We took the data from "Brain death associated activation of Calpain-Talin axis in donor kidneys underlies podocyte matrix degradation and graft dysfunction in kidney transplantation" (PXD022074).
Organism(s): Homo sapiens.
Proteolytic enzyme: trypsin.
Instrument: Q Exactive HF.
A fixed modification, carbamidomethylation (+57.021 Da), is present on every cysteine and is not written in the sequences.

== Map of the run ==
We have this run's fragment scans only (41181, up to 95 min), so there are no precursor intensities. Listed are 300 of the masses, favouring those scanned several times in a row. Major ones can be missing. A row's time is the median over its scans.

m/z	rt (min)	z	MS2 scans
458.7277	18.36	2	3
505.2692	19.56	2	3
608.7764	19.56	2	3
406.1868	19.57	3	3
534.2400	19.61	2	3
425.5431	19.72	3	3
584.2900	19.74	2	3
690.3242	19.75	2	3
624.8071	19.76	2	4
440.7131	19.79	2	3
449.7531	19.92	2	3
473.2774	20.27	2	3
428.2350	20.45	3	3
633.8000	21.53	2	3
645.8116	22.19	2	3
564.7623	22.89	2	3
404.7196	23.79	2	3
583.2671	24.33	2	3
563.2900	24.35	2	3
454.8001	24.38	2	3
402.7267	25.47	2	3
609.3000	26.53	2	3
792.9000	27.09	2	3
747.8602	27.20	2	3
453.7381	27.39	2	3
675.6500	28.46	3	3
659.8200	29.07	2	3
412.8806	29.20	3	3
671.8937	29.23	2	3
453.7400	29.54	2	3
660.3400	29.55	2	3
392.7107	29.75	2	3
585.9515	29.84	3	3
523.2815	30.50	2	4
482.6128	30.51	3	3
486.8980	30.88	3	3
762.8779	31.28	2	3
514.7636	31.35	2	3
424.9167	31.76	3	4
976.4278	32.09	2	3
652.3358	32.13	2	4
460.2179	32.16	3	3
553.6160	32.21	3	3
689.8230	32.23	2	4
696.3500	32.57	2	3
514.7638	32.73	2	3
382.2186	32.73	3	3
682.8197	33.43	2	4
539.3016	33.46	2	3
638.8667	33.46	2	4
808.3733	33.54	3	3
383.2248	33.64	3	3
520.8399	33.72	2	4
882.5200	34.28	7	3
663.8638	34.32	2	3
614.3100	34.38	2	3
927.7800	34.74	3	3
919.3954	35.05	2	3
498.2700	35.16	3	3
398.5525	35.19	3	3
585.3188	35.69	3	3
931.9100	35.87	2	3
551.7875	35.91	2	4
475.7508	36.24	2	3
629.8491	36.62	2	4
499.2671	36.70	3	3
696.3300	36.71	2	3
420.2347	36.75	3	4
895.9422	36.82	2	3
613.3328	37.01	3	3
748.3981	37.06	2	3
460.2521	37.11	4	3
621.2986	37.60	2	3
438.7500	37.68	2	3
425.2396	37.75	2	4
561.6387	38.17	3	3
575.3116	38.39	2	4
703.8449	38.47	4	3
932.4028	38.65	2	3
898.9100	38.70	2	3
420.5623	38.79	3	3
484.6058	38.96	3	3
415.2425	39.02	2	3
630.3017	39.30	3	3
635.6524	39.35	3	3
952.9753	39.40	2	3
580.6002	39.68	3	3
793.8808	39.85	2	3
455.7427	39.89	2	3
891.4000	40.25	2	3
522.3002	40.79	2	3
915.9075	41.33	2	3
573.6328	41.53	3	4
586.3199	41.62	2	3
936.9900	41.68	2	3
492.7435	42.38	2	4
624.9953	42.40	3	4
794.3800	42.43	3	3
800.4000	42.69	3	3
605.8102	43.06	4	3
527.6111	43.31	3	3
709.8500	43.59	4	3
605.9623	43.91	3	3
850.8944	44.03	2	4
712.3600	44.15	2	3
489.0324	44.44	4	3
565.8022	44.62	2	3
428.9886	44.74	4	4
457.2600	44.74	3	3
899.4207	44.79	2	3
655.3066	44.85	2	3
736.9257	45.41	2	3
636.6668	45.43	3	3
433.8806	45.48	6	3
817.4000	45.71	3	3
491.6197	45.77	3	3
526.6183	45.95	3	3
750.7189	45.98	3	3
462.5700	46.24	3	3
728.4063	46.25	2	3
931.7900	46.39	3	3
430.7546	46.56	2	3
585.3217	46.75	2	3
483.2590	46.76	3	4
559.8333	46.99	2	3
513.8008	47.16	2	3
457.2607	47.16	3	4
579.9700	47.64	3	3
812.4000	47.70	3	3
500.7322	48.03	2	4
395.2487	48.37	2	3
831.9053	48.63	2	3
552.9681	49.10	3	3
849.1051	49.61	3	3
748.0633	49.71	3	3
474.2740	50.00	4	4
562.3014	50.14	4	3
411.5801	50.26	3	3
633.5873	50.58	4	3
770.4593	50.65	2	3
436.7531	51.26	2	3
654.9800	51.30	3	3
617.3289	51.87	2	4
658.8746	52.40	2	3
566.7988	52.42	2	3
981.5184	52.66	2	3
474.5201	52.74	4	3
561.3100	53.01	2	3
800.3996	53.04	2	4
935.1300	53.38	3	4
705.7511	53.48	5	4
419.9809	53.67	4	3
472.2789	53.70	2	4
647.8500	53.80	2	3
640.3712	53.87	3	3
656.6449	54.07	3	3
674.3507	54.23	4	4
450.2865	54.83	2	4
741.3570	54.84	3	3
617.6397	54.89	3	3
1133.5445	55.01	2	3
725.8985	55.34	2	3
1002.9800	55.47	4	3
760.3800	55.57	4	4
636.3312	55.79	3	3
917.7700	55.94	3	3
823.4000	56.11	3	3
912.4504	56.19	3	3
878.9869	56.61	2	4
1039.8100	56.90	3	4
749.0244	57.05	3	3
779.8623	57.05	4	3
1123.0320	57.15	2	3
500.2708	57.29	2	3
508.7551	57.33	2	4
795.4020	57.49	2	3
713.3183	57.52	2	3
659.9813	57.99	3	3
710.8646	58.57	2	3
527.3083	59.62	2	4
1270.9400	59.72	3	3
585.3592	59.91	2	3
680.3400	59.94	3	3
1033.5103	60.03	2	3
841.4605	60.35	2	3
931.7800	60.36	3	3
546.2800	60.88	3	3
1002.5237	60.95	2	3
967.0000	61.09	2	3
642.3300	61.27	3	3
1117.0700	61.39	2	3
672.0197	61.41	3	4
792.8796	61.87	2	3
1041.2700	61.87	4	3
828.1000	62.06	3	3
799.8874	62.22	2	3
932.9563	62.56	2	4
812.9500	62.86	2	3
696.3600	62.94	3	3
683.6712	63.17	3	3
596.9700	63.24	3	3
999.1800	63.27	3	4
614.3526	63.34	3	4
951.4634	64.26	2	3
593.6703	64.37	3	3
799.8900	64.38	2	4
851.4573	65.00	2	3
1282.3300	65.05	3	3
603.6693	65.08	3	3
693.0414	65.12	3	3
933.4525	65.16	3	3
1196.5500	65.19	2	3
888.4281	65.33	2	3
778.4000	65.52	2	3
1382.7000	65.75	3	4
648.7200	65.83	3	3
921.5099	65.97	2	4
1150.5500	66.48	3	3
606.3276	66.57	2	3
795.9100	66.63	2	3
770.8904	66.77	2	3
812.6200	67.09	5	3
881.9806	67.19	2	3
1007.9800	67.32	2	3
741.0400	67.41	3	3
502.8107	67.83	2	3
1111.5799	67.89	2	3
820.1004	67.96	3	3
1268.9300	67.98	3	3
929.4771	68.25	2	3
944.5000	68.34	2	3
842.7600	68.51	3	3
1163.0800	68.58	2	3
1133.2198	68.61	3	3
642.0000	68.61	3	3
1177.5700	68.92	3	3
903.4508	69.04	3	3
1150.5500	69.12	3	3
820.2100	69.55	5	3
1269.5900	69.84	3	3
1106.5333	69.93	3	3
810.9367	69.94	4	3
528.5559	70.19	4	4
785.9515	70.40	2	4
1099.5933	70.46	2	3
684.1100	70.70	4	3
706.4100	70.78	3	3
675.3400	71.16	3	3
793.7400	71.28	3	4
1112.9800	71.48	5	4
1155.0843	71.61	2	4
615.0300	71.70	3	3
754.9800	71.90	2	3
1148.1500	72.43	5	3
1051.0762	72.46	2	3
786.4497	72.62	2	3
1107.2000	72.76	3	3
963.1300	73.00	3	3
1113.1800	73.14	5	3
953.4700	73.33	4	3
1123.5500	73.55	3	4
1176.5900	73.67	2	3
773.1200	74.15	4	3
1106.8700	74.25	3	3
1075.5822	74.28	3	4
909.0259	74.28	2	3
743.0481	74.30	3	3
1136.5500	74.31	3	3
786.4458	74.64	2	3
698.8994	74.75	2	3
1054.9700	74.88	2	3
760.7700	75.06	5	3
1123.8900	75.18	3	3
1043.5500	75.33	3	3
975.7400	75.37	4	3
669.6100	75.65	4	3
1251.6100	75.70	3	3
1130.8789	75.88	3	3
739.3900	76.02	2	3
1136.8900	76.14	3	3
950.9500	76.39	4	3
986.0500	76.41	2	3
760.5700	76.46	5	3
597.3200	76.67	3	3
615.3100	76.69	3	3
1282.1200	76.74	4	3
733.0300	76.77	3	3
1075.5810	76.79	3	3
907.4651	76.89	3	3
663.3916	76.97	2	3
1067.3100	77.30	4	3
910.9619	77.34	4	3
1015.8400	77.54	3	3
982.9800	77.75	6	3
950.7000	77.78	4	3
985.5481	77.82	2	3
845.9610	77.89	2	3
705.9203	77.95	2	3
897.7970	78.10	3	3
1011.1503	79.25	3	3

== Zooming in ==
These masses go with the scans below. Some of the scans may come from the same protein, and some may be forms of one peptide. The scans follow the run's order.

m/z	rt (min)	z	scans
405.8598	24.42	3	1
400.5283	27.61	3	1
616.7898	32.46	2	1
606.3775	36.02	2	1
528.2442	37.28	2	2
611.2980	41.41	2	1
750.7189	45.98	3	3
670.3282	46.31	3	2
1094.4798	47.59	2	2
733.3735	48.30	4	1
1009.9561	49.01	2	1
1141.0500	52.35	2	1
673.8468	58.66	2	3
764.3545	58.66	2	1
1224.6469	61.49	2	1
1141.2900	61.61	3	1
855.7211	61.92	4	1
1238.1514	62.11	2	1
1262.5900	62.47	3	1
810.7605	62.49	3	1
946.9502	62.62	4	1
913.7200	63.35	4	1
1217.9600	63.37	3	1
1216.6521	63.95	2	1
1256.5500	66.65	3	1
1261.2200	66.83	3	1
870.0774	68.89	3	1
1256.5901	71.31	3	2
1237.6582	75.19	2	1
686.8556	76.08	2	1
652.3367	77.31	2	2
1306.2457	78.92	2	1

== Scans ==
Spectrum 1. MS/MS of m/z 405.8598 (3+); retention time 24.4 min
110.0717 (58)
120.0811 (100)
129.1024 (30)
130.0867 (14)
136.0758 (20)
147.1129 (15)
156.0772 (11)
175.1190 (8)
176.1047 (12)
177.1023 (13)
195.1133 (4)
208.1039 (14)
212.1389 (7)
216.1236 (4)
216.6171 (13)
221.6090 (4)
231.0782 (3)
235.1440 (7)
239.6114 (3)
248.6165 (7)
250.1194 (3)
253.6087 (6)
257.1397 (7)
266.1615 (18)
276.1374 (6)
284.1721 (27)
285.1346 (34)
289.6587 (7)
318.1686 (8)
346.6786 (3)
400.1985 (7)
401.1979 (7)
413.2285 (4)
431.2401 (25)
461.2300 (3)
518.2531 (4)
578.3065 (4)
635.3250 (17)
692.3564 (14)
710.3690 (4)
Proposed sequence: KM(ox)M(ox)TGGFFHK, 0.99
From: 4-aminobutyrate aminotransferase, mitochondrial (ABAT, P80404)
Matched peaks:
110.0717	H immonium
120.0811	F immonium
129.1024	y1-H2O
130.0867	y1-NH3
147.1129	y1
212.1389	b2-CH4SO
216.1236	y3(2+)
253.6087	b4-H2O(2+)
257.1397	FH-CO internal
266.1615	y2-H2O
276.1374	b2
284.1721	y2
285.1346	FH internal
289.6587	y4(2+)
318.1686	y5(2+)
346.6786	y6(2+)
413.2285	y3-H2O
431.2401	y3
578.3065	y4
635.3250	y5
692.3564	y6

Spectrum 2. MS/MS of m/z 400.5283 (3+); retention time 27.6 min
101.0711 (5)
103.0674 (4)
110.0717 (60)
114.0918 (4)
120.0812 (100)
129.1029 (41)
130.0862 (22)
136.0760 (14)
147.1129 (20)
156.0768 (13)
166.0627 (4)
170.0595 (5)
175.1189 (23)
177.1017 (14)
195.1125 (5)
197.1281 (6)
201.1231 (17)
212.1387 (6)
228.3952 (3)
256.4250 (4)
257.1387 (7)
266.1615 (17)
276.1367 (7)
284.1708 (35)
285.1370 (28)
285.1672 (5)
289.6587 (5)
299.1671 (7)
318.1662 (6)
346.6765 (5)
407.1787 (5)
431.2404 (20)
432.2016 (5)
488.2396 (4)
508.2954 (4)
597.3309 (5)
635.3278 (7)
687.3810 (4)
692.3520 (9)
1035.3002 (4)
Compared with scan 1, the neutral mass is about 15.99 Da lighter. Shared peaks include scan 1's y1, y2, y3, y4(2+), y5, y5(2+), y6 and y6(2+).
Proposed sequence: KM(ox)MTGGFFHK, 0.90; or KMM(ox)TGGFFHK, 0.10
From: 4-aminobutyrate aminotransferase, mitochondrial (ABAT, P80404)
Matched peaks under the best match:
110.0717	H immonium
120.0812	F immonium
129.1029	y1-H2O
130.0862	y1-NH3
147.1129	y1
212.1387	b2-CH4SO
266.1615	y2-H2O
276.1367	b2
284.1708	y2
289.6587	y4(2+)
318.1662	y5(2+)
346.6765	y6(2+)
407.1787	b3
431.2404	y3
432.2016	FFH internal
635.3278	y5
692.3520	y6

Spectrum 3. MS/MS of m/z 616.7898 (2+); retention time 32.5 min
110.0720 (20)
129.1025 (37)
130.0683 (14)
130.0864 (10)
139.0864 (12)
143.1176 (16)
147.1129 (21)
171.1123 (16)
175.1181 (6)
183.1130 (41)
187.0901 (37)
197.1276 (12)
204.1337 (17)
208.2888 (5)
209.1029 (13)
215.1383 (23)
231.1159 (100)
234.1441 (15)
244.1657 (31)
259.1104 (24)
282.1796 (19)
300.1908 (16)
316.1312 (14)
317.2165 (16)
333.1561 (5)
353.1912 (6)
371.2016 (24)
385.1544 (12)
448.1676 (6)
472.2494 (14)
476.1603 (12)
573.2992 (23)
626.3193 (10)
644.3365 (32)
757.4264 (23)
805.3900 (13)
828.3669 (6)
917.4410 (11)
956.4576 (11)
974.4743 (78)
Proposed sequence: (+26)-TMGCLATTHSK, 0.85
From: 4-aminobutyrate aminotransferase, mitochondrial (ABAT, P80404)
Matched peaks:
110.0720	H immonium
129.1025	y1-H2O
130.0864	y1-NH3
147.1129	y1
231.1159	a2
234.1441	y2
259.1104	b2
316.1312	b3
353.1912	y3-H2O
371.2016	y3
448.1676	a4
472.2494	y4
476.1603	b4
573.2992	y5
626.3193	y6-H2O
644.3365	y6
757.4264	y7
917.4410	y8
956.4576	y9-H2O
974.4743	y9

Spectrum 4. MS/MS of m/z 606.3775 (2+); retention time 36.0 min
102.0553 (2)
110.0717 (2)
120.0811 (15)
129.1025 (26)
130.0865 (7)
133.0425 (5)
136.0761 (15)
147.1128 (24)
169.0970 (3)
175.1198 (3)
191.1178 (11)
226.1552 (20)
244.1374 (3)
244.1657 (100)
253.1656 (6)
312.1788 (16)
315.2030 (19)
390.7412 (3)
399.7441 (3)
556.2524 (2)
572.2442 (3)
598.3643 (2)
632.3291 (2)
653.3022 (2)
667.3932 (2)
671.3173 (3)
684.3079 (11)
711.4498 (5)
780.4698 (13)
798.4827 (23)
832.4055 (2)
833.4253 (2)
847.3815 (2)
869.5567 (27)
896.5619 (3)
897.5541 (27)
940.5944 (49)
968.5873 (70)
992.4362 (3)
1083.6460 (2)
Proposed sequence: LRQSLLSVAPK, 0.99
From: 4-aminobutyrate aminotransferase, mitochondrial (ABAT, P80404)
Matched peaks:
129.1025	y1-H2O
130.0865	y1-NH3
147.1128	y1
169.0970	AP internal
226.1552	y2-H2O
244.1657	y2
253.1656	b2-NH3
315.2030	y3
390.7412	b7-H2O(2+)
399.7441	b7(2+)
598.3643	b5
711.4498	b6
780.4698	b7-H2O
798.4827	b7
869.5567	a8
897.5541	b8
940.5944	a9
968.5873	b9

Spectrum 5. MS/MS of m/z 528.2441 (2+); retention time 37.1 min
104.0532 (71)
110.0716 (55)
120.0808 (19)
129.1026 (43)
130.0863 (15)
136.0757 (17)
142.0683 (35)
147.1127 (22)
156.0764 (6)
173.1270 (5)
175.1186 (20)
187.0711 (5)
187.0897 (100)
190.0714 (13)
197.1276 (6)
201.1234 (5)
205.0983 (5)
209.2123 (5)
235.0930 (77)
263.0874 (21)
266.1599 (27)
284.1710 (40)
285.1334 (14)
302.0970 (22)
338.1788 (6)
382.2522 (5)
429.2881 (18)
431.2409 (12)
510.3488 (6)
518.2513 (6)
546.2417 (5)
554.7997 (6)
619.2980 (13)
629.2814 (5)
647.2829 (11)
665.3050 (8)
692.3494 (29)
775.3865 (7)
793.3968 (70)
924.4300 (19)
Against scan 2, this peptide measures about 144.09 Da lighter. Shared peaks include scan 2's y1, y2, y3 and y6. Shifted by that mass: that scan's b3 to 263.0874 (b2 here).
Proposed sequence: MMTGGFFHK, 0.99
From: 4-aminobutyrate aminotransferase, mitochondrial (ABAT, P80404)
Matched peaks:
104.0532	M immonium
110.0716	H immonium
120.0808	F immonium
129.1026	y1-H2O
130.0863	y1-NH3
147.1127	y1
205.0983	GF internal
235.0930	a2
263.0874	b2
266.1599	y2-H2O
284.1710	y2
285.1334	FH internal
431.2409	y3
692.3494	y6
775.3865	y7-H2O
793.3968	y7
924.4300	y8

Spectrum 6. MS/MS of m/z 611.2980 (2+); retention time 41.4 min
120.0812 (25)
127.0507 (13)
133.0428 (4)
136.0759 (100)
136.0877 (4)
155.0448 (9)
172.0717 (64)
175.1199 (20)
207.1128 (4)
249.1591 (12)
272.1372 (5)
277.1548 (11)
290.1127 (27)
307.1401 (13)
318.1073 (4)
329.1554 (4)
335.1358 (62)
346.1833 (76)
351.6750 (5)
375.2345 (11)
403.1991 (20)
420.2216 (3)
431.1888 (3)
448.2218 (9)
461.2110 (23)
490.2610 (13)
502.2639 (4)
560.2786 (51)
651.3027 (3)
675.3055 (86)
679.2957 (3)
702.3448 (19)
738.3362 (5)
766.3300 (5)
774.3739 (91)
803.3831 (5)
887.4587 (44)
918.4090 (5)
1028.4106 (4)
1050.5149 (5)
Proposed sequence: GNYLVDVDGNR, 0.99
From: 4-aminobutyrate aminotransferase, mitochondrial (ABAT, P80404)
Matched peaks:
136.0759	Y immonium
155.0448	b2-NH3
172.0717	b2
175.1199	y1
249.1591	YL-CO internal
272.1372	y2-NH3
277.1548	YL internal
307.1401	a3
318.1073	b3-NH3
329.1554	y3-NH3
335.1358	b3
346.1833	y3
420.2216	a4
431.1888	b4-NH3
448.2218	b4
461.2110	y4
560.2786	y5
675.3055	y6
774.3739	y7
887.4587	y8
1050.5149	y9
Likely interfering peptide: GRGTFCSFDTPDDSIR (3+, m/z 610.94): y3 375.2345, y4 490.2610, b6 679.2957, y6 702.3448, b7 766.3300

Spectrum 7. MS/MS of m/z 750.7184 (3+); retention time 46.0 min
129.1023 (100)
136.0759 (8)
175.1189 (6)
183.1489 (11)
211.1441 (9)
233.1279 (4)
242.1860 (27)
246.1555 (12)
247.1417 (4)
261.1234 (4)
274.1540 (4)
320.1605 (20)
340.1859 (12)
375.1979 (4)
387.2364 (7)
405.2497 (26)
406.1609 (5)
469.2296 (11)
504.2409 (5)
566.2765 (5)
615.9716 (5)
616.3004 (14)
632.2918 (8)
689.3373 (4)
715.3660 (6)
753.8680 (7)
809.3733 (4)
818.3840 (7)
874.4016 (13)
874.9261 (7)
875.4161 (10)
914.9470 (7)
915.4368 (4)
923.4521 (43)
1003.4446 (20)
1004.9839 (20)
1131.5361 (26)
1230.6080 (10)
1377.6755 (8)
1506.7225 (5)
Proposed sequence: LKYPLEEFVKENQQEEAR, 0.99
From: 4-aminobutyrate aminotransferase, mitochondrial (ABAT, P80404)
Matched peaks:
136.0759	Y immonium
175.1189	y1
183.1489	PL-CO internal
211.1441	PL internal
233.1279	YP-CO internal
242.1860	b2
246.1555	y2
247.1417	FV internal
261.1234	YP internal
340.1859	PLE internal
375.1979	y3
387.2364	b3-H2O
405.2497	b3
406.1609	EEF internal
469.2296	PLEE internal
504.2409	y4
566.2765	y9(2+)
615.9716	y15(3+)
616.3004	PLEEF internal
689.3373	y11(2+)
715.3660	PLEEFV internal
753.8680	y12(2+)
809.3733	y13-H2O(2+)
818.3840	y13(2+)
874.4016	y7
874.9261	y14(2+)
914.9470	y15-NH3(2+)
923.4521	y15(2+)
1003.4446	y8
1004.9839	y16(2+)
1131.5361	y9
1230.6080	y10
1377.6755	y11
1506.7225	y12

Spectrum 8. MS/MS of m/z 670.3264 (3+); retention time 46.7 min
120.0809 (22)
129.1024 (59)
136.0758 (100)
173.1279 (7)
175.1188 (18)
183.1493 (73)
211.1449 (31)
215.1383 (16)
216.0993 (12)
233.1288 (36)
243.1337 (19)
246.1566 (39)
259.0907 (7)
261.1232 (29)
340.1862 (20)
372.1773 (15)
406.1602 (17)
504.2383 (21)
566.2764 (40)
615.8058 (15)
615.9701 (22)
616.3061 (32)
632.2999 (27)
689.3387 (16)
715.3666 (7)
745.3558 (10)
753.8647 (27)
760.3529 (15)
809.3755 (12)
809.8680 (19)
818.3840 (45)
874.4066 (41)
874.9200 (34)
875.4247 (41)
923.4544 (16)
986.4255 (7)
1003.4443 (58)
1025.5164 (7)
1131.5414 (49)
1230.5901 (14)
Relative to scan 7, this peptide measures about 241.18 Da lighter. Recurring here: scan 7's y9, y9(2+), y10, y12(2+), y13(2+), y14(2+), y15(2+) and y15(3+).
Proposed sequence: YPLEEFVKENQQEEAR, 0.99
From: 4-aminobutyrate aminotransferase, mitochondrial (ABAT, P80404)
Matched peaks:
120.0809	F immonium
136.0758	Y immonium
175.1188	y1
183.1493	PL-CO internal
211.1449	PL internal
215.1383	LE-CO internal
233.1288	a2
243.1337	LE internal
246.1566	y2
259.0907	EE internal
261.1232	b2
340.1862	PLE internal
372.1773	LEE internal
406.1602	EEF internal
504.2383	y4
566.2764	y9(2+)
615.8058	y10(2+)
615.9701	y15(3+)
616.3061	b10-H2O(2+)
632.2999	b5
689.3387	b11(2+)
715.3666	PLEEFV internal
745.3558	y12-NH3(2+)
753.8647	y12(2+)
760.3529	y6
809.3755	b13-NH3(2+)
809.8680	y13-NH3(2+)
818.3840	y13(2+)
874.4066	y7
874.9200	y14(2+)
875.4247	y14(2+) M+1
923.4544	y15(2+)
986.4255	y8-NH3
1003.4443	y8
1131.5414	y9
1230.5901	y10

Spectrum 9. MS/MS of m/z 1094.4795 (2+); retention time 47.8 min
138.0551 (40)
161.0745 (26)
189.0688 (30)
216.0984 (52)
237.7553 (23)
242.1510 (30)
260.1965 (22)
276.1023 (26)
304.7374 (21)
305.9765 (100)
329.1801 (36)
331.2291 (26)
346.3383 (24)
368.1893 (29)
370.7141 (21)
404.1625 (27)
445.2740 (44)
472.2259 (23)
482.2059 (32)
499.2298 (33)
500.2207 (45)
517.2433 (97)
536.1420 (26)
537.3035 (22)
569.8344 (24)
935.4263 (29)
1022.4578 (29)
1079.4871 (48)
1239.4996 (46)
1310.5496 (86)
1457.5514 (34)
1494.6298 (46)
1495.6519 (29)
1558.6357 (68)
Proposed sequence: GMSQLITM(ox)ACGSCSNENALK, 0.99
From: 4-aminobutyrate aminotransferase, mitochondrial (ABAT, P80404)
Matched peaks:
161.0745	a2
189.0688	b2
216.0984	SQ internal
242.1510	QL internal
260.1965	y2
276.1023	b3
329.1801	SQL internal
331.2291	y3
404.1625	b4
445.2740	y4
499.2298	b5-H2O
500.2207	b5-NH3
517.2433	b5
935.4263	y8
1022.4578	y9
1079.4871	y10
1239.4996	y11
1310.5496	y12
1494.6298	y14-CH4SO
1558.6357	y14

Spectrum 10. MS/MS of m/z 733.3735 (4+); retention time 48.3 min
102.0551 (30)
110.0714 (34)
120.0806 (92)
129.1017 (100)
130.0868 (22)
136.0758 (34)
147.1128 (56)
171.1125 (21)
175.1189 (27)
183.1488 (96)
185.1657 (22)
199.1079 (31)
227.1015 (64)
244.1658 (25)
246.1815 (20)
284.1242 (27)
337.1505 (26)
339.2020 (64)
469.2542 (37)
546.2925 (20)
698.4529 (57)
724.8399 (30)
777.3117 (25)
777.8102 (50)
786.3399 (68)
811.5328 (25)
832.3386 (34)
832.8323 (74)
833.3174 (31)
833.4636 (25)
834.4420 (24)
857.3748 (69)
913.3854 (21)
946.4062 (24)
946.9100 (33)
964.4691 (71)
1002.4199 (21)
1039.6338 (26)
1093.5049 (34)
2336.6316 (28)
Proposed sequence: KKTVAGIIVEPIQSEGGDNHASDDFFR, 0.90
From: 4-aminobutyrate aminotransferase, mitochondrial (ABAT, P80404)
Matched peaks:
102.0551	E immonium
110.0714	H immonium
120.0806	F immonium
129.1017	b2(2+)
171.1125	b3-NH3(2+)
175.1189	y1
199.1079	EP-CO internal
227.1015	EP internal
339.2020	PIQ internal
469.2542	y3
698.4529	b7
777.3117	y14(2+)
786.3399	y6
811.5328	b8
832.3386	y15-H2O(2+)
832.8323	y15-NH3(2+)
857.3748	y7
946.4062	y17(2+)
946.9100	y17(2+) M+1
1002.4199	y18-NH3(2+)

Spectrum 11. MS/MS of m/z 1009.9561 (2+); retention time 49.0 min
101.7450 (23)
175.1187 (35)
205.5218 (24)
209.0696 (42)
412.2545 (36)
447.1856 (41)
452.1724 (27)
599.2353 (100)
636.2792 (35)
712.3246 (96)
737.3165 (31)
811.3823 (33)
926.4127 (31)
Proposed sequence: (+26)-HGCAFLVDEVQTGGGCTGK, 0.35
From: 4-aminobutyrate aminotransferase, mitochondrial (ABAT, P80404), if the peptide is right
Matched peaks:
452.1724	b4
599.2353	b5
636.2792	y7
712.3246	b6
737.3165	y8
811.3823	b7
926.4127	b8

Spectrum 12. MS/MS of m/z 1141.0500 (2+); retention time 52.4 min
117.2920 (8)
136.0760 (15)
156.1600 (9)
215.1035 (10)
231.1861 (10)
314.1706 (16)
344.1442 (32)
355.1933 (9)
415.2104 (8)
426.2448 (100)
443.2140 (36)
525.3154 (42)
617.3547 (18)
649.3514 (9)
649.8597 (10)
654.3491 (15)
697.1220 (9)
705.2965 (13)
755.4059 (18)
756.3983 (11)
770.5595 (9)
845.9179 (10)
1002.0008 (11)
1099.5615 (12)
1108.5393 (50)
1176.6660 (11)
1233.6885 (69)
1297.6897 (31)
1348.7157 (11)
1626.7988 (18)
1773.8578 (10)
Proposed sequence: VDVEFDYDGPLM(ox)KTEVPGPR at M+1, 0.98
From: 4-aminobutyrate aminotransferase, mitochondrial (ABAT, P80404)
Matched peaks:
136.0760	Y immonium
215.1035	b2
314.1706	b3
344.1442	DVE internal
426.2448	y4
443.2140	b4
525.3154	y5
617.3547	y12-CH4SO(2+)
649.3514	y12(2+)
654.3491	y6
705.2965	b6
755.4059	y7
845.9179	y15(2+)
1233.6885	y12-CH4SO
1297.6897	y12
1348.7157	y13-CH4SO

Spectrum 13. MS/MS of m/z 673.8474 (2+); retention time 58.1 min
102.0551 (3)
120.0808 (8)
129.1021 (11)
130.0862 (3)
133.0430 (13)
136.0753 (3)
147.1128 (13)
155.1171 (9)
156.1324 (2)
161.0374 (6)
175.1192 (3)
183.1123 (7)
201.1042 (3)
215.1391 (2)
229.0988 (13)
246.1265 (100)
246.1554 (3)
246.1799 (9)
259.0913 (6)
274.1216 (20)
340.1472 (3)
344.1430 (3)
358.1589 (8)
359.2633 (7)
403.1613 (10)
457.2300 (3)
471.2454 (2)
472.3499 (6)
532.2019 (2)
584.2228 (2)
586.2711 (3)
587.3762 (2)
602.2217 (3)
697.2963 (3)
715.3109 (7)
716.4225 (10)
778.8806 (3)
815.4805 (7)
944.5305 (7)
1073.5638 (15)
Proposed sequence: CLEEVEDLIVK, 0.99
From: 4-aminobutyrate aminotransferase, mitochondrial (ABAT, P80404)
Matched peaks:
102.0551	E immonium
129.1021	y1-H2O
130.0862	y1-NH3
133.0430	a1
147.1128	y1
246.1265	a2
246.1799	y2
259.0913	EE internal
274.1216	b2
340.1472	EEV-H2O internal
344.1430	VED internal
358.1589	EEV internal
359.2633	y3
403.1613	b3
457.2300	VEDL internal
471.2454	LEEV internal
472.3499	y4
532.2019	b4
587.3762	y5
716.4225	y6
815.4805	y7
944.5305	y8
1073.5638	y9

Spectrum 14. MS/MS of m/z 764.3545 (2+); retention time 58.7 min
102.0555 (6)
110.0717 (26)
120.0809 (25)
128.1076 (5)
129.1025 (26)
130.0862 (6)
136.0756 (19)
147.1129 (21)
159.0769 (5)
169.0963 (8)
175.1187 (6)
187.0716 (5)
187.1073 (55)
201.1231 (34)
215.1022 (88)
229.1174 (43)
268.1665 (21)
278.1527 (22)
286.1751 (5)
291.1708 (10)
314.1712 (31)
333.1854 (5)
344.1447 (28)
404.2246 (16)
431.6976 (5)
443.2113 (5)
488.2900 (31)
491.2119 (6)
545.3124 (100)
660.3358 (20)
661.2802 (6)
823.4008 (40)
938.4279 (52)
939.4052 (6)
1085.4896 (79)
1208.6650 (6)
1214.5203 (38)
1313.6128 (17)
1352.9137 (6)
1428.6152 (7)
Proposed sequence: VDVEFDYDGPLMK, 0.99
From: 4-aminobutyrate aminotransferase, mitochondrial (ABAT, P80404)
Matched peaks:
102.0555	E immonium
120.0809	F immonium
129.1025	y1-H2O
130.0862	y1-NH3
136.0756	Y immonium
147.1129	y1
187.1073	a2
201.1231	VE-CO internal
215.1022	b2
229.1174	VE internal
268.1665	GPL internal
278.1527	y2
286.1751	a3
314.1712	b3
344.1447	DVE internal
443.2113	b4
488.2900	y4
491.2119	DVEF internal
545.3124	y5
660.3358	y6
823.4008	y7
938.4279	y8
1085.4896	y9
1214.5203	y10
1313.6128	y11
1428.6152	y12

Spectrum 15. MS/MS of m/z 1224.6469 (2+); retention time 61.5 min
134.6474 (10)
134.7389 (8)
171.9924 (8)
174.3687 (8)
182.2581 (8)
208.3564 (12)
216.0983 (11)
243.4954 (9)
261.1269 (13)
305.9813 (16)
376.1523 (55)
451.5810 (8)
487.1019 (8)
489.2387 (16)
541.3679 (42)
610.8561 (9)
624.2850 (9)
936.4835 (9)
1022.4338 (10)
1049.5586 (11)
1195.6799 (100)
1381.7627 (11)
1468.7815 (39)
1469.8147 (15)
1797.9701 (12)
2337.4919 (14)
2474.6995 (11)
Proposed sequence: M(ox)LDLYSQISSVPIGYSHPALLK, 0.90
From: 4-aminobutyrate aminotransferase, mitochondrial (ABAT, P80404)
Matched peaks:
216.0983	SQ internal
261.1269	b2
376.1523	b3
489.2387	b4
541.3679	y5
1195.6799	y11
1381.7627	y13

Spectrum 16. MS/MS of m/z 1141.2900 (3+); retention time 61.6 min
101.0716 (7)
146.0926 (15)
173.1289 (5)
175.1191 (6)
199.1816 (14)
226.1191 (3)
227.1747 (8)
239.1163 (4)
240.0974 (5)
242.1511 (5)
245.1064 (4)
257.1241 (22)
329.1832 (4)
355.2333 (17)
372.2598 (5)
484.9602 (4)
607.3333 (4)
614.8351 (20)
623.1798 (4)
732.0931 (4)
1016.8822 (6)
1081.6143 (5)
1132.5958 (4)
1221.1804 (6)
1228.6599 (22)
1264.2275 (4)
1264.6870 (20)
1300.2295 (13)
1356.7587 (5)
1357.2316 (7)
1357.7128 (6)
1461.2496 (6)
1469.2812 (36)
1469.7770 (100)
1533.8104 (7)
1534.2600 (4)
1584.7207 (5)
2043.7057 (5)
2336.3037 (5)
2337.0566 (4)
Proposed sequence: LIQQPQNASMFVN(deam)RPALGILPPENFVEKLR at M+1, 0.85
From: 4-aminobutyrate aminotransferase, mitochondrial (ABAT, P80404)
Matched peaks:
101.0716	Q immonium
175.1191	y1
199.1816	a2
226.1191	QP internal
227.1747	b2
242.1511	IQ internal
257.1241	QQ internal
355.2333	b3
614.8351	y10(2+)
1221.1804	y21(2+)
1228.6599	y10
1264.6870	y22(2+)
1300.2295	y23(2+)
1357.2316	y24(2+)
1357.7128	b12
1461.2496	y26-NH3(2+)
1469.7770	y26(2+)
1533.8104	y27(2+)

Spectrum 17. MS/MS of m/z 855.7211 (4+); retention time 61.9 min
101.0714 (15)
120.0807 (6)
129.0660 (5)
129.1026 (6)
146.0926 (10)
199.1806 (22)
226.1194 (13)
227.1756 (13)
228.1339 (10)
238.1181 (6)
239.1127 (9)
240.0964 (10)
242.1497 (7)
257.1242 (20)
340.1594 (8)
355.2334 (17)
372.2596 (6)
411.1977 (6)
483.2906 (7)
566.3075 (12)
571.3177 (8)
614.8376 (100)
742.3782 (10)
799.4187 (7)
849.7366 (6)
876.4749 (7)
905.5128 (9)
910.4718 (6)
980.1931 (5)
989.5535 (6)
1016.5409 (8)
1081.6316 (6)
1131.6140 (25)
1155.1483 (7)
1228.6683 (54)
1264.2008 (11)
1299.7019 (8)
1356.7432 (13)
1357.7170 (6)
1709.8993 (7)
Proposed sequence: LIQQPQNASMFVNRPALGILPPENFVEKLR, 0.90
From: 4-aminobutyrate aminotransferase, mitochondrial (ABAT, P80404)
Matched peaks:
101.0714	Q immonium
120.0807	F immonium
199.1806	a2
226.1194	QP internal
227.1756	b2
242.1497	IQ internal
257.1242	QQ internal
340.1594	PQN internal
355.2334	b3
411.1977	PQNA internal
483.2906	b4
566.3075	y9(2+)
614.8376	y10(2+)
876.4749	b8-NH3
905.5128	y7
1016.5409	y8-H2O
1081.6316	y19(2+)
1131.6140	y9
1155.1483	y20(2+)
1228.6683	y10
1264.2008	y22(2+)
1299.7019	y23(2+)
1356.7432	y24(2+)
1357.7170	b12

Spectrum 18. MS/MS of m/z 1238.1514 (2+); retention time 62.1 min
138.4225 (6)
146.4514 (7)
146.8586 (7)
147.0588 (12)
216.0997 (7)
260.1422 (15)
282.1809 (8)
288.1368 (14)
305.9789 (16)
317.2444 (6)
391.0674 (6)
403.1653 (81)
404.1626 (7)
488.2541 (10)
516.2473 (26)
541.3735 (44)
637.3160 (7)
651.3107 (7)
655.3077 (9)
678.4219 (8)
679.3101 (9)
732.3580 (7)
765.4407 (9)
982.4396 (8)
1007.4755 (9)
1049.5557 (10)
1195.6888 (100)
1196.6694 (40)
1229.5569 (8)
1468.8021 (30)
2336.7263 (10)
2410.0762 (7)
Proposed sequence: (carb)-MLDLYSQISSVPIGYSHPALLK, 0.35
From: 4-aminobutyrate aminotransferase, mitochondrial (ABAT, P80404), if the peptide is right
Matched peaks:
147.0588	a1
260.1422	a2
282.1809	PAL internal
288.1368	b2
403.1653	b3
488.2541	a4
516.2473	b4
541.3735	y5
651.3107	a5
678.4219	y6
679.3101	b5
1007.4755	b8
1195.6888	y11
1468.8021	y14

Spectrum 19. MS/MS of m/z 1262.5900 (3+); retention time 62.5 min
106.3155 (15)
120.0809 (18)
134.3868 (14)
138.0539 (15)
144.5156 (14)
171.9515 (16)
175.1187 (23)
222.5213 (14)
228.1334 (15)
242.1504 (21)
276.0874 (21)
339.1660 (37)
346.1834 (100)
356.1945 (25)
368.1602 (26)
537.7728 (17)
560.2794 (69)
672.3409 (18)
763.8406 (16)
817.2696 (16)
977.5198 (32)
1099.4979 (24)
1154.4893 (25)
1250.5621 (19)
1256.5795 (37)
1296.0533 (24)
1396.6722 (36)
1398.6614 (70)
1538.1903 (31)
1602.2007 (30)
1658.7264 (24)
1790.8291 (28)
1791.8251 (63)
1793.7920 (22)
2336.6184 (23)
Proposed sequence: QLNIIQNAEAVHFFCNYEESRGNYLVDVDGNR at M+1, 0.70; or QLN(deam)IIQNAEAVHFFCNYEESRGNYLVDVDGNR, 0.10; or QLNIIQ(deam)NAEAVHFFCNYEESRGNYLVDVDGNR, 0.05
From: 4-aminobutyrate aminotransferase, mitochondrial (ABAT, P80404)
Matched peaks under the best match:
120.0809	F immonium
175.1187	y1
228.1334	LN internal
242.1504	b2
339.1660	b3-NH3
346.1834	y3
356.1945	b3
560.2794	y5
1256.5795	p-NH3(3+)
1296.0533	y21(2+)
1538.1903	y26(2+)
1602.2007	y27(2+)

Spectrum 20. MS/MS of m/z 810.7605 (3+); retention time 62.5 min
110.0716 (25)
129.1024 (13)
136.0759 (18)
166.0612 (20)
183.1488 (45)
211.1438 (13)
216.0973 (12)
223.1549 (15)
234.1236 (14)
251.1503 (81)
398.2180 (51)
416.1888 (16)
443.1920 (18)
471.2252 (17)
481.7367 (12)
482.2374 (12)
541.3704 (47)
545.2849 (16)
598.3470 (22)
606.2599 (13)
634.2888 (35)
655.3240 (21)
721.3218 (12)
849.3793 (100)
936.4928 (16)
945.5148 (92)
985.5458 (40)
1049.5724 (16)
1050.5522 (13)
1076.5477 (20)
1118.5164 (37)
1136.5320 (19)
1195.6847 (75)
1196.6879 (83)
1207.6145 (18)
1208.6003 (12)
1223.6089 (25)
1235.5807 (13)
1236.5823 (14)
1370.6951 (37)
Proposed sequence: M(ox)LD(-h2o)LYSQISSVPIGYSHPALLK, 0.35
From: 4-aminobutyrate aminotransferase, mitochondrial (ABAT, P80404), if the peptide is right
Matched peaks:
110.0716	H immonium
129.1024	y1-H2O
136.0759	Y immonium
471.2252	b4
541.3704	y5
598.3470	y11(2+)
634.2888	b5
655.3240	PIGYSH internal
721.3218	b6
849.3793	b7
985.5458	y9
1118.5164	b10-H2O
1136.5320	b10
1195.6847	y11
1196.6879	y11 M+1

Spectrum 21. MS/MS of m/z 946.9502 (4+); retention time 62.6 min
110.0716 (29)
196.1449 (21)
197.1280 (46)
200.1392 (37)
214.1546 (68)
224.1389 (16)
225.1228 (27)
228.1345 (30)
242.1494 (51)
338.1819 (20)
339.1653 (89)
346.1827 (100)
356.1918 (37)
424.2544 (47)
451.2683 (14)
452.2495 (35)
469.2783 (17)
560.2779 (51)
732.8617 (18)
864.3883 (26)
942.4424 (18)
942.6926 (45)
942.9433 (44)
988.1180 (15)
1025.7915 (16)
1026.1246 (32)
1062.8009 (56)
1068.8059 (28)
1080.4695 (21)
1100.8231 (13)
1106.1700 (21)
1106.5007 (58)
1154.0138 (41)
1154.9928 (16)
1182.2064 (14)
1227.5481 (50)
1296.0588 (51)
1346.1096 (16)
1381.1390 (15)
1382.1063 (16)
Proposed sequence: QLNIIQNAEAVHFFCNYEESRGNYLVDVDGNR, 0.90
From: 4-aminobutyrate aminotransferase, mitochondrial (ABAT, P80404)
Matched peaks:
110.0716	H immonium
200.1392	LN-CO internal
214.1546	a2
224.1389	b2-H2O
225.1228	b2-NH3
228.1345	LN internal
242.1494	b2
338.1819	b3-H2O
339.1653	b3-NH3
346.1827	y3
356.1918	b3
451.2683	b4-H2O
452.2495	b4-NH3
469.2783	b4
560.2779	y5
732.8617	y13(2+)
864.3883	y21(3+)
942.4424	p-H2O(4+)
942.6926	p-NH3(4+)
942.9433	p-NH3(4+) M+1
1025.7915	y26(3+)
1026.1246	y26(3+) M+1
1080.4695	y18(2+)
1106.1700	y28(3+)
1106.5007	y28(3+) M+1
1154.0138	y19(2+)
1227.5481	y20(2+)
1296.0588	y21(2+)
1381.1390	y23(2+)

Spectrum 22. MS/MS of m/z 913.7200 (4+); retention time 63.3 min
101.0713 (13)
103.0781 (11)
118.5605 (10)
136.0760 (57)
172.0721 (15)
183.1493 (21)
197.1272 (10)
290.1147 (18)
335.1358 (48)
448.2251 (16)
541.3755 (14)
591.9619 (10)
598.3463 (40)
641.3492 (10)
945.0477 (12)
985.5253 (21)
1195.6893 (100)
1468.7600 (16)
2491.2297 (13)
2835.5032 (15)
Proposed sequence: GNYLVDVDGNRM(ox)LDLYSQISSVPIGYSHPALLK at M+1, 0.50; or GNYLVDVDGN(deam)RM(ox)LDLYSQISSVPIGYSHPALLK, 0.05
From: 4-aminobutyrate aminotransferase, mitochondrial (ABAT, P80404), if the peptide is right
Matched peaks under the best match:
101.0713	Q immonium
136.0760	Y immonium
172.0721	b2
197.1272	VP internal
335.1358	b3
448.2251	b4
541.3755	y5
598.3463	y11(2+)
1195.6893	y11

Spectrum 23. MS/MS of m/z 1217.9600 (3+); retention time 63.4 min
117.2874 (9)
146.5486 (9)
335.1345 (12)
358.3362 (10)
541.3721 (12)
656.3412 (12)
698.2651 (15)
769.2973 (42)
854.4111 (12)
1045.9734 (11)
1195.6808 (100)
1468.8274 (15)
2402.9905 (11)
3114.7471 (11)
Proposed sequence: GNYLVDVDGNRM(ox)LDLYSQISSVPIGYSHPALLK at M+1, 0.55
From: 4-aminobutyrate aminotransferase, mitochondrial (ABAT, P80404), if the peptide is right
Matched peaks:
335.1345	b3
541.3721	y5
1195.6808	y11
1468.8274	y14

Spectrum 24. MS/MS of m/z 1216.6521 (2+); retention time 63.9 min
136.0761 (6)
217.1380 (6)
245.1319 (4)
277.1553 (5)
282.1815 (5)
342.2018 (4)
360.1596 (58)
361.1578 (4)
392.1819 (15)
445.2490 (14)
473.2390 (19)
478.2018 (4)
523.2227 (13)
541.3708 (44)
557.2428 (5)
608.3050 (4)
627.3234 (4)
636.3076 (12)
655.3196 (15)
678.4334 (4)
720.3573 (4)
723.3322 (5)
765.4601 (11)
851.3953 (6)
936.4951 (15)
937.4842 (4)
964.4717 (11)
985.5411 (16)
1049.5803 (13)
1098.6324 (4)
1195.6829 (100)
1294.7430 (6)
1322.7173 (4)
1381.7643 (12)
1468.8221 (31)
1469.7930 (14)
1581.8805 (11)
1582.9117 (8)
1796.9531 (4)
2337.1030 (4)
Compared with scan 15, this peptide measures about 15.99 Da lighter. Shared peaks include scan 15's y5, y11 and y13. Moved by the same mass: scan 15's b2 to 245.1319, b3 to 360.1596, b4 to 473.2390.
Proposed sequence: MLDLYSQISSVPIGYSHPALLK, 0.99
From: 4-aminobutyrate aminotransferase, mitochondrial (ABAT, P80404)
Matched peaks:
136.0761	Y immonium
217.1380	a2
245.1319	b2
277.1553	LY internal
282.1815	PAL internal
342.2018	LDL internal
360.1596	b3
392.1819	DLY internal
445.2490	a4
473.2390	b4
541.3708	y5
636.3076	b5
655.3196	PIGYSH internal
678.4334	y6
723.3322	b6
765.4601	y7
851.3953	b7
964.4717	b8
985.5411	y9
1098.6324	y10
1195.6829	y11
1294.7430	y12
1381.7643	y13
1468.8221	y14
1581.8805	y15

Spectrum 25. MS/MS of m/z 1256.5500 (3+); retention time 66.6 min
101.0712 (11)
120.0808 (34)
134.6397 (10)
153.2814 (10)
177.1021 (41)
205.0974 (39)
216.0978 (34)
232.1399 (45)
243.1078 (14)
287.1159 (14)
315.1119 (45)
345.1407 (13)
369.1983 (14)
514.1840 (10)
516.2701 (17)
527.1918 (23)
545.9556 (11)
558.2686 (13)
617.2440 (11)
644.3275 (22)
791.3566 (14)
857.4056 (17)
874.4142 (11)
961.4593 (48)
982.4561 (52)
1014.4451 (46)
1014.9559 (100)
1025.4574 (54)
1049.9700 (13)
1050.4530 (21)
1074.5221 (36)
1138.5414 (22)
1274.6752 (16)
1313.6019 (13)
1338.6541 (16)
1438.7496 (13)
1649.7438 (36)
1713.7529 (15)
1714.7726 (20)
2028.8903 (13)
Proposed sequence: GFSQEELETCMINQAPGCPDYSILSFM(ox)GAFHGR at M+2, 0.45; or GFSQEELETCMIN(deam)QAPGCPDYSILSFM(ox)GAFHGR at M+1, 0.30; or GFSQEELETCMINQ(deam)APGCPDYSILSFM(ox)GAFHGR at M+1, 0.10; or GFSQ(deam)EELETCMINQAPGCPDYSILSFM(ox)GAFHGR at M+1, 0.05
From: 4-aminobutyrate aminotransferase, mitochondrial (ABAT, P80404)
Matched peaks under the best match:
101.0712	Q immonium
120.0808	F immonium
177.1021	a2
205.0974	b2
232.1399	y2
315.1119	PGC internal
345.1407	SQE internal
369.1983	y3
516.2701	y4
527.1918	PGCPD internal
644.3275	y6
791.3566	b7
857.4056	y15(2+)
961.4593	y9-CH4SO
982.4561	y18-CH4SO(2+)
1014.4451	y18(2+)
1014.9559	y18(2+) M+1
1025.4574	y9
1049.9700	y19(2+)
1138.5414	y10
1338.6541	y12

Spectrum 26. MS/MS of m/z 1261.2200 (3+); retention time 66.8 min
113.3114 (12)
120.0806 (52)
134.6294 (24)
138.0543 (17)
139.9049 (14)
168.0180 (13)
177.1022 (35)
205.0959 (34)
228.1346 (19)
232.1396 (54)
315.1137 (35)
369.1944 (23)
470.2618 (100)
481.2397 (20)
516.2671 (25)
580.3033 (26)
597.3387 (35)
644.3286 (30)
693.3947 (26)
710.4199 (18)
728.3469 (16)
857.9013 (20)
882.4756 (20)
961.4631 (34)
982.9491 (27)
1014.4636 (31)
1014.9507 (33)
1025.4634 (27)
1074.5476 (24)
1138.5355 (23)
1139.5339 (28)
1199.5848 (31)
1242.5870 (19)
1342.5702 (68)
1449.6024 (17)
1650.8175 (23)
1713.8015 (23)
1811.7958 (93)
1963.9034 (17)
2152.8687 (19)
Proposed sequence: GFSQEELETCM(ox)INQAPGCPDYSILSFM(ox)GAFHGR, 0.90
From: 4-aminobutyrate aminotransferase, mitochondrial (ABAT, P80404)
Matched peaks:
120.0806	F immonium
177.1022	a2
205.0959	b2
232.1396	y2
315.1137	PGC internal
369.1944	y3
516.2671	y4
644.3286	y6
961.4631	y9-CH4SO
1014.4636	y18(2+)
1025.4634	y9
1074.5476	y10-CH4SO
1138.5355	y10
1139.5339	y10 M+1
1713.8015	y15
1963.9034	y18-CH4SO

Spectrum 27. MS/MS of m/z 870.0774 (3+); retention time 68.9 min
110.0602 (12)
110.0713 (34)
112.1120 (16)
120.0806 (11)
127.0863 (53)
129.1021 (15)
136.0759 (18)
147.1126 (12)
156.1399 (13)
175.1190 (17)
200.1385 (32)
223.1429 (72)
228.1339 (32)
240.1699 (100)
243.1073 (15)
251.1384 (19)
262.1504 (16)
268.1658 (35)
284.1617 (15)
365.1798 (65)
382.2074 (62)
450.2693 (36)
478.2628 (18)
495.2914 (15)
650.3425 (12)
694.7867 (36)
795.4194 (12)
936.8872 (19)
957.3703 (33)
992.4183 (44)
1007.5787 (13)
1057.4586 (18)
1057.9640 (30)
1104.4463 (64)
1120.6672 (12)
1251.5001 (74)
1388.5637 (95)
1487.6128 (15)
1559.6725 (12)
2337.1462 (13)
Proposed sequence: (+26)-QLNIIQNAEAVHFFCNYEESR, 0.80
From: 4-aminobutyrate aminotransferase, mitochondrial (ABAT, P80404), if the peptide is right
Matched peaks:
110.0713	H immonium
120.0806	F immonium
127.0863	a1
136.0759	Y immonium
175.1190	y1
200.1385	LN-CO internal
228.1339	LN internal
240.1699	a2
243.1073	QN internal
251.1384	b2-NH3
262.1504	y2
268.1658	b2
365.1798	b3-NH3
382.2074	b3
478.2628	b4-NH3
495.2914	b4
694.7867	y10(2+)
936.8872	y15(2+)
957.3703	y7
992.4183	y16-NH3(2+)
1057.4586	y17(2+)
1057.9640	y17(2+) M+1
1104.4463	y8
1251.5001	y9
1388.5637	y10
1487.6128	y11

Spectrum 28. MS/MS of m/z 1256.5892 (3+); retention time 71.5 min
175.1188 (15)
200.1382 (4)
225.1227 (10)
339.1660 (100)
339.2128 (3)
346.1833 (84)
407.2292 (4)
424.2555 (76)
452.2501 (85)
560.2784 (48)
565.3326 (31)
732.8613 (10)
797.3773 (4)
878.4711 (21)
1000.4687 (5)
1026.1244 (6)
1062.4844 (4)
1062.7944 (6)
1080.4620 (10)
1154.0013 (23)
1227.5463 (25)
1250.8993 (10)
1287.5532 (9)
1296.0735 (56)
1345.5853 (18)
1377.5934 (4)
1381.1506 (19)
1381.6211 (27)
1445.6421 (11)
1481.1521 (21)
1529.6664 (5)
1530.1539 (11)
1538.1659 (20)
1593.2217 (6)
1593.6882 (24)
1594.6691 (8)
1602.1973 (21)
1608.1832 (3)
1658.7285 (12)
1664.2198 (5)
Relative to scan 21, this peptide measures about 17.03 Da lighter. Shared peaks include scan 21's y3, y5, y13(2+), y18(2+), y19(2+), y20(2+), y21(2+) and y23(2+). Moved by the same mass: that scan's b2 to 225.1227, b3 to 339.1660, b4 to 452.2501.
Proposed sequence: (pyro)-QLNIIQNAEAVHFFCNYEESRGNYLVDVDGNR, 0.99
From: 4-aminobutyrate aminotransferase, mitochondrial (ABAT, P80404)
Matched peaks:
175.1188	y1
225.1227	b2
339.1660	b3
346.1833	y3
424.2555	a4
452.2501	b4
560.2784	y5
565.3326	b5
732.8613	y13(2+)
797.3773	y14(2+)
878.4711	b8
1000.4687	y17(2+)
1080.4620	y18(2+)
1154.0013	y19(2+)
1227.5463	y20(2+)
1250.8993	p-NH3(3+)
1287.5532	y21-NH3(2+)
1296.0735	y21(2+)
1345.5853	y22(2+)
1381.1506	y23(2+)
1445.6421	y24(2+)
1481.1521	y25(2+)
1529.6664	y26-NH3(2+)
1538.1659	y26(2+)
1593.2217	y27-H2O(2+)
1593.6882	y27-NH3(2+)
1602.1973	y27(2+)
1658.7285	y28(2+)

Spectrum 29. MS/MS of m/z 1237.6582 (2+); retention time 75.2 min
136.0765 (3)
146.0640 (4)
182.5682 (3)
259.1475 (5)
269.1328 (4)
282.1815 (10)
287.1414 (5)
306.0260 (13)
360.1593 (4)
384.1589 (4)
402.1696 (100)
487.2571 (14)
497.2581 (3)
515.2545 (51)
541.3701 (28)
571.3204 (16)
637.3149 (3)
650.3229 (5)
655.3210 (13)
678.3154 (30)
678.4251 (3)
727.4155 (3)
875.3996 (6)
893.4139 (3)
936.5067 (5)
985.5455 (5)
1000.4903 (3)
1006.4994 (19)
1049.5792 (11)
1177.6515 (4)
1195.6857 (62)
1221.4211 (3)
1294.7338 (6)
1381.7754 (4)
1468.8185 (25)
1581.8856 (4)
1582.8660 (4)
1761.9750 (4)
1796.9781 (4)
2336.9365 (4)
Relative to scan 15, the neutral mass is about 26.02 Da heavier. Shared peaks include that scan's y5, y11 and y13. Moved by the same mass: that scan's b2 to 287.1414, b3 to 402.1696, b4 to 515.2545.
Proposed sequence: (+26)-M(ox)LDLYSQISSVPIGYSHPALLK, 0.90
From: 4-aminobutyrate aminotransferase, mitochondrial (ABAT, P80404)
Matched peaks:
136.0765	Y immonium
146.0640	a1
259.1475	a2
269.1328	b2-H2O
282.1815	PAL internal
287.1414	b2
384.1589	b3-H2O
402.1696	b3
487.2571	a4
515.2545	b4
541.3701	y5
650.3229	a5
655.3210	PIGYSH internal
678.3154	b5
678.4251	y6
875.3996	b7-H2O
893.4139	b7
985.5455	y9
1006.4994	b8
1177.6515	y11-H2O
1195.6857	y11
1294.7338	y12
1381.7754	y13
1468.8185	y14
1581.8856	y15
1796.9781	y17

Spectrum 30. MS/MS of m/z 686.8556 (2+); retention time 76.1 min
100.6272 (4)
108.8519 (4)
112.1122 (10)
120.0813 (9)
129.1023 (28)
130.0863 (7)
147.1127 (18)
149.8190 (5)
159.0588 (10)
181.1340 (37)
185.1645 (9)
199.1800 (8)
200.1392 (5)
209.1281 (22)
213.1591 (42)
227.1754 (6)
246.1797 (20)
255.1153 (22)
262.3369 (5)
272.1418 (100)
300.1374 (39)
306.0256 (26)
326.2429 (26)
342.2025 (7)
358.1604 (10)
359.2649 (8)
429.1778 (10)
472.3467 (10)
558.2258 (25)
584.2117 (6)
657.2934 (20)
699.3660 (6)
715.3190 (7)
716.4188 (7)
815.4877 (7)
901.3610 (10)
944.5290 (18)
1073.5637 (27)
Relative to scan 13, this peptide measures about 26.02 Da heavier. Shared peaks include scan 13's y1, y2, y3, y4, y6, y7, y8 and y9. Moved by the same mass: that scan's b2 to 300.1374, b3 to 429.1778, b4 to 558.2258.
Proposed sequence: (+26)-CLEEVEDLIVK, 0.90
From: 4-aminobutyrate aminotransferase, mitochondrial (ABAT, P80404)
Matched peaks:
129.1023	y1-H2O
130.0863	y1-NH3
147.1127	y1
159.0588	a1
185.1645	IV-CO internal
199.1800	LI-CO internal
213.1591	IV internal
227.1754	LI internal
246.1797	y2
272.1418	a2
300.1374	b2
326.2429	LIV internal
342.2025	DLI internal
358.1604	EEV internal
359.2649	y3
429.1778	b3
472.3467	y4
558.2258	b4
657.2934	b5
716.4188	y6
815.4877	y7
901.3610	b7
944.5290	y8
1073.5637	y9

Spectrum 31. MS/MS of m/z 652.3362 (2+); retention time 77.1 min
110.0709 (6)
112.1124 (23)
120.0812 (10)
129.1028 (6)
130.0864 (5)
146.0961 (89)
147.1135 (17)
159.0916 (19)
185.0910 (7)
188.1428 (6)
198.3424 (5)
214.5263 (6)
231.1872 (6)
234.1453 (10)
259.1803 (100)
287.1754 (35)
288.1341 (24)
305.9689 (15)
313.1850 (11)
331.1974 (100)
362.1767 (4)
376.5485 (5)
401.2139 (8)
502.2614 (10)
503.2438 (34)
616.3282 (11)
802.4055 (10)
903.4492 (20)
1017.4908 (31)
Proposed sequence: (+26)-IFNTWLGDPSK, 0.85
From: 4-aminobutyrate aminotransferase, mitochondrial (ABAT, P80404)
Matched peaks:
112.1124	a1
120.0812	F immonium
129.1028	y1-H2O
130.0864	y1-NH3
147.1135	y1
159.0916	W immonium
185.0910	PS internal
234.1453	y2
259.1803	a2
287.1754	b2
288.1341	TW internal
313.1850	y3-H2O
331.1974	y3
401.2139	b3
502.2614	b4
503.2438	y5
616.3282	y6
802.4055	y7
903.4492	y8
1017.4908	y9

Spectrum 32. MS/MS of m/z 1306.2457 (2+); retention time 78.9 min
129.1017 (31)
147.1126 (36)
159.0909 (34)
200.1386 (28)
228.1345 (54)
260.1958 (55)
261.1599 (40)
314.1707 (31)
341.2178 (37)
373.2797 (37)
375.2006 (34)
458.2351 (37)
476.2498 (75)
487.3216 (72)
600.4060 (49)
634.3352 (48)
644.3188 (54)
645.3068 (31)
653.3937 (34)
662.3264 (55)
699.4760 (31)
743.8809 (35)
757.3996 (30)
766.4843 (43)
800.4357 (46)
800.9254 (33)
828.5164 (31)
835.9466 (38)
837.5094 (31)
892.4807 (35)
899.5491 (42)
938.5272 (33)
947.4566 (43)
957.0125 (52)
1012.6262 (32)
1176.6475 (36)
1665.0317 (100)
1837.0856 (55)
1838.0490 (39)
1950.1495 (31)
Proposed sequence: IFNTWLGDPSKNLLLAEVINIIK, 0.99
From: 4-aminobutyrate aminotransferase, mitochondrial (ABAT, P80404)
Matched peaks:
129.1017	y1-H2O
147.1126	y1
159.0909	W immonium
200.1386	NL-CO internal
228.1345	NL internal
260.1958	y2
261.1599	b2
314.1707	LAE internal
341.2178	NLL internal
373.2797	y3
375.2006	b3
458.2351	b4-H2O
476.2498	b4
487.3216	y4
600.4060	y5
634.3352	a5
644.3188	b5-H2O
645.3068	b5-NH3
653.3937	PSKNLL internal
662.3264	b5
699.4760	y6
743.8809	b13(2+)
757.3996	b6-H2O
800.4357	b14(2+)
828.5164	y7
892.4807	b16(2+)
899.5491	y8
947.4566	b8
957.0125	b17(2+)
1012.6262	y9
1176.6475	b21(2+)
1665.0317	y15
1837.0856	y17
1950.1495	y18

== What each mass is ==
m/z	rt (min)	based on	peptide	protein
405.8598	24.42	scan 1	KM(ox)M(ox)TGGFFHK	ABAT
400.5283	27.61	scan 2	KM(ox)MTGGFFHK (site uncertain)	ABAT
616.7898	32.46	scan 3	(+26)-TMGCLATTHSK	ABAT
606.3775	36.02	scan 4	LRQSLLSVAPK	ABAT
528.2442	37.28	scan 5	MMTGGFFHK	ABAT
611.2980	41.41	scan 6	GNYLVDVDGNR	ABAT
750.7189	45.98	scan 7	LKYPLEEFVKENQQEEAR	ABAT
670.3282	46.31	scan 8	YPLEEFVKENQQEEAR	ABAT
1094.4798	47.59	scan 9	GMSQLITM(ox)ACGSCSNENALK	ABAT
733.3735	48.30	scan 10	KKTVAGIIVEPIQSEGGDNHASDDFFR	ABAT
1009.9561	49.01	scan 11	(+26)-HGCAFLVDEVQTGGGCTGK (only a guess)	ABAT, if the peptide is right
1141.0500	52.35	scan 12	VDVEFDYDGPLM(ox)KTEVPGPR at M+1	ABAT
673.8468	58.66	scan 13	CLEEVEDLIVK	ABAT
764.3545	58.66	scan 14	VDVEFDYDGPLMK	ABAT
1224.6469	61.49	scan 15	M(ox)LDLYSQISSVPIGYSHPALLK	ABAT
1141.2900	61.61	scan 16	LIQQPQNASMFVN(deam)RPALGILPPENFVEKLR at M+1	ABAT
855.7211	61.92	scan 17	LIQQPQNASMFVNRPALGILPPENFVEKLR	ABAT
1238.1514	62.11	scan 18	(carb)-MLDLYSQISSVPIGYSHPALLK (only a guess)	ABAT, if the peptide is right
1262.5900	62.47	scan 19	QLNIIQNAEAVHFFCNYEESRGNYLVDVDGNR at M+1 (uncertain)	ABAT
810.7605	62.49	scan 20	M(ox)LD(-h2o)LYSQISSVPIGYSHPALLK (only a guess)	ABAT, if the peptide is right
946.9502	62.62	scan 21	QLNIIQNAEAVHFFCNYEESRGNYLVDVDGNR	ABAT
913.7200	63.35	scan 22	GNYLVDVDGNRM(ox)LDLYSQISSVPIGYSHPALLK at M+1 (uncertain)	ABAT, if the peptide is right
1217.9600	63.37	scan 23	GNYLVDVDGNRM(ox)LDLYSQISSVPIGYSHPALLK at M+1 (uncertain)	ABAT, if the peptide is right
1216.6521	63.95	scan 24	MLDLYSQISSVPIGYSHPALLK	ABAT
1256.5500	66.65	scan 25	GFSQEELETCMINQAPGCPDYSILSFM(ox)GAFHGR at M+2 (uncertain)	ABAT
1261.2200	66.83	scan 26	GFSQEELETCM(ox)INQAPGCPDYSILSFM(ox)GAFHGR	ABAT
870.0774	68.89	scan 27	(+26)-QLNIIQNAEAVHFFCNYEESR (uncertain)	ABAT, if the peptide is right
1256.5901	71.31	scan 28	(pyro)-QLNIIQNAEAVHFFCNYEESRGNYLVDVDGNR	ABAT
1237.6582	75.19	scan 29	(+26)-M(ox)LDLYSQISSVPIGYSHPALLK	ABAT
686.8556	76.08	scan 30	(+26)-CLEEVEDLIVK	ABAT
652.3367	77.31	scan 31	(+26)-IFNTWLGDPSK	ABAT
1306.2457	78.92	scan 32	IFNTWLGDPSKNLLLAEVINIIK	ABAT

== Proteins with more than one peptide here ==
- Scans 1, 2, 3, 4, 5, 6, 7, 8, 9, 10, 12, 13, 14, 15, 16, 17, 19, 21, 24, 25, 26, 28, 29, 30, 31 and 32: 18 peptides of 4-aminobutyrate aminotransferase, mitochondrial (ABAT, P80404). These scans cover residues 35-54, 61-173, 188-231, 251-279, 284-310, 358-367 and 378-400 of its 500 residues. Scans 11, 18, 20, 22, 23 and 27 may belong here too.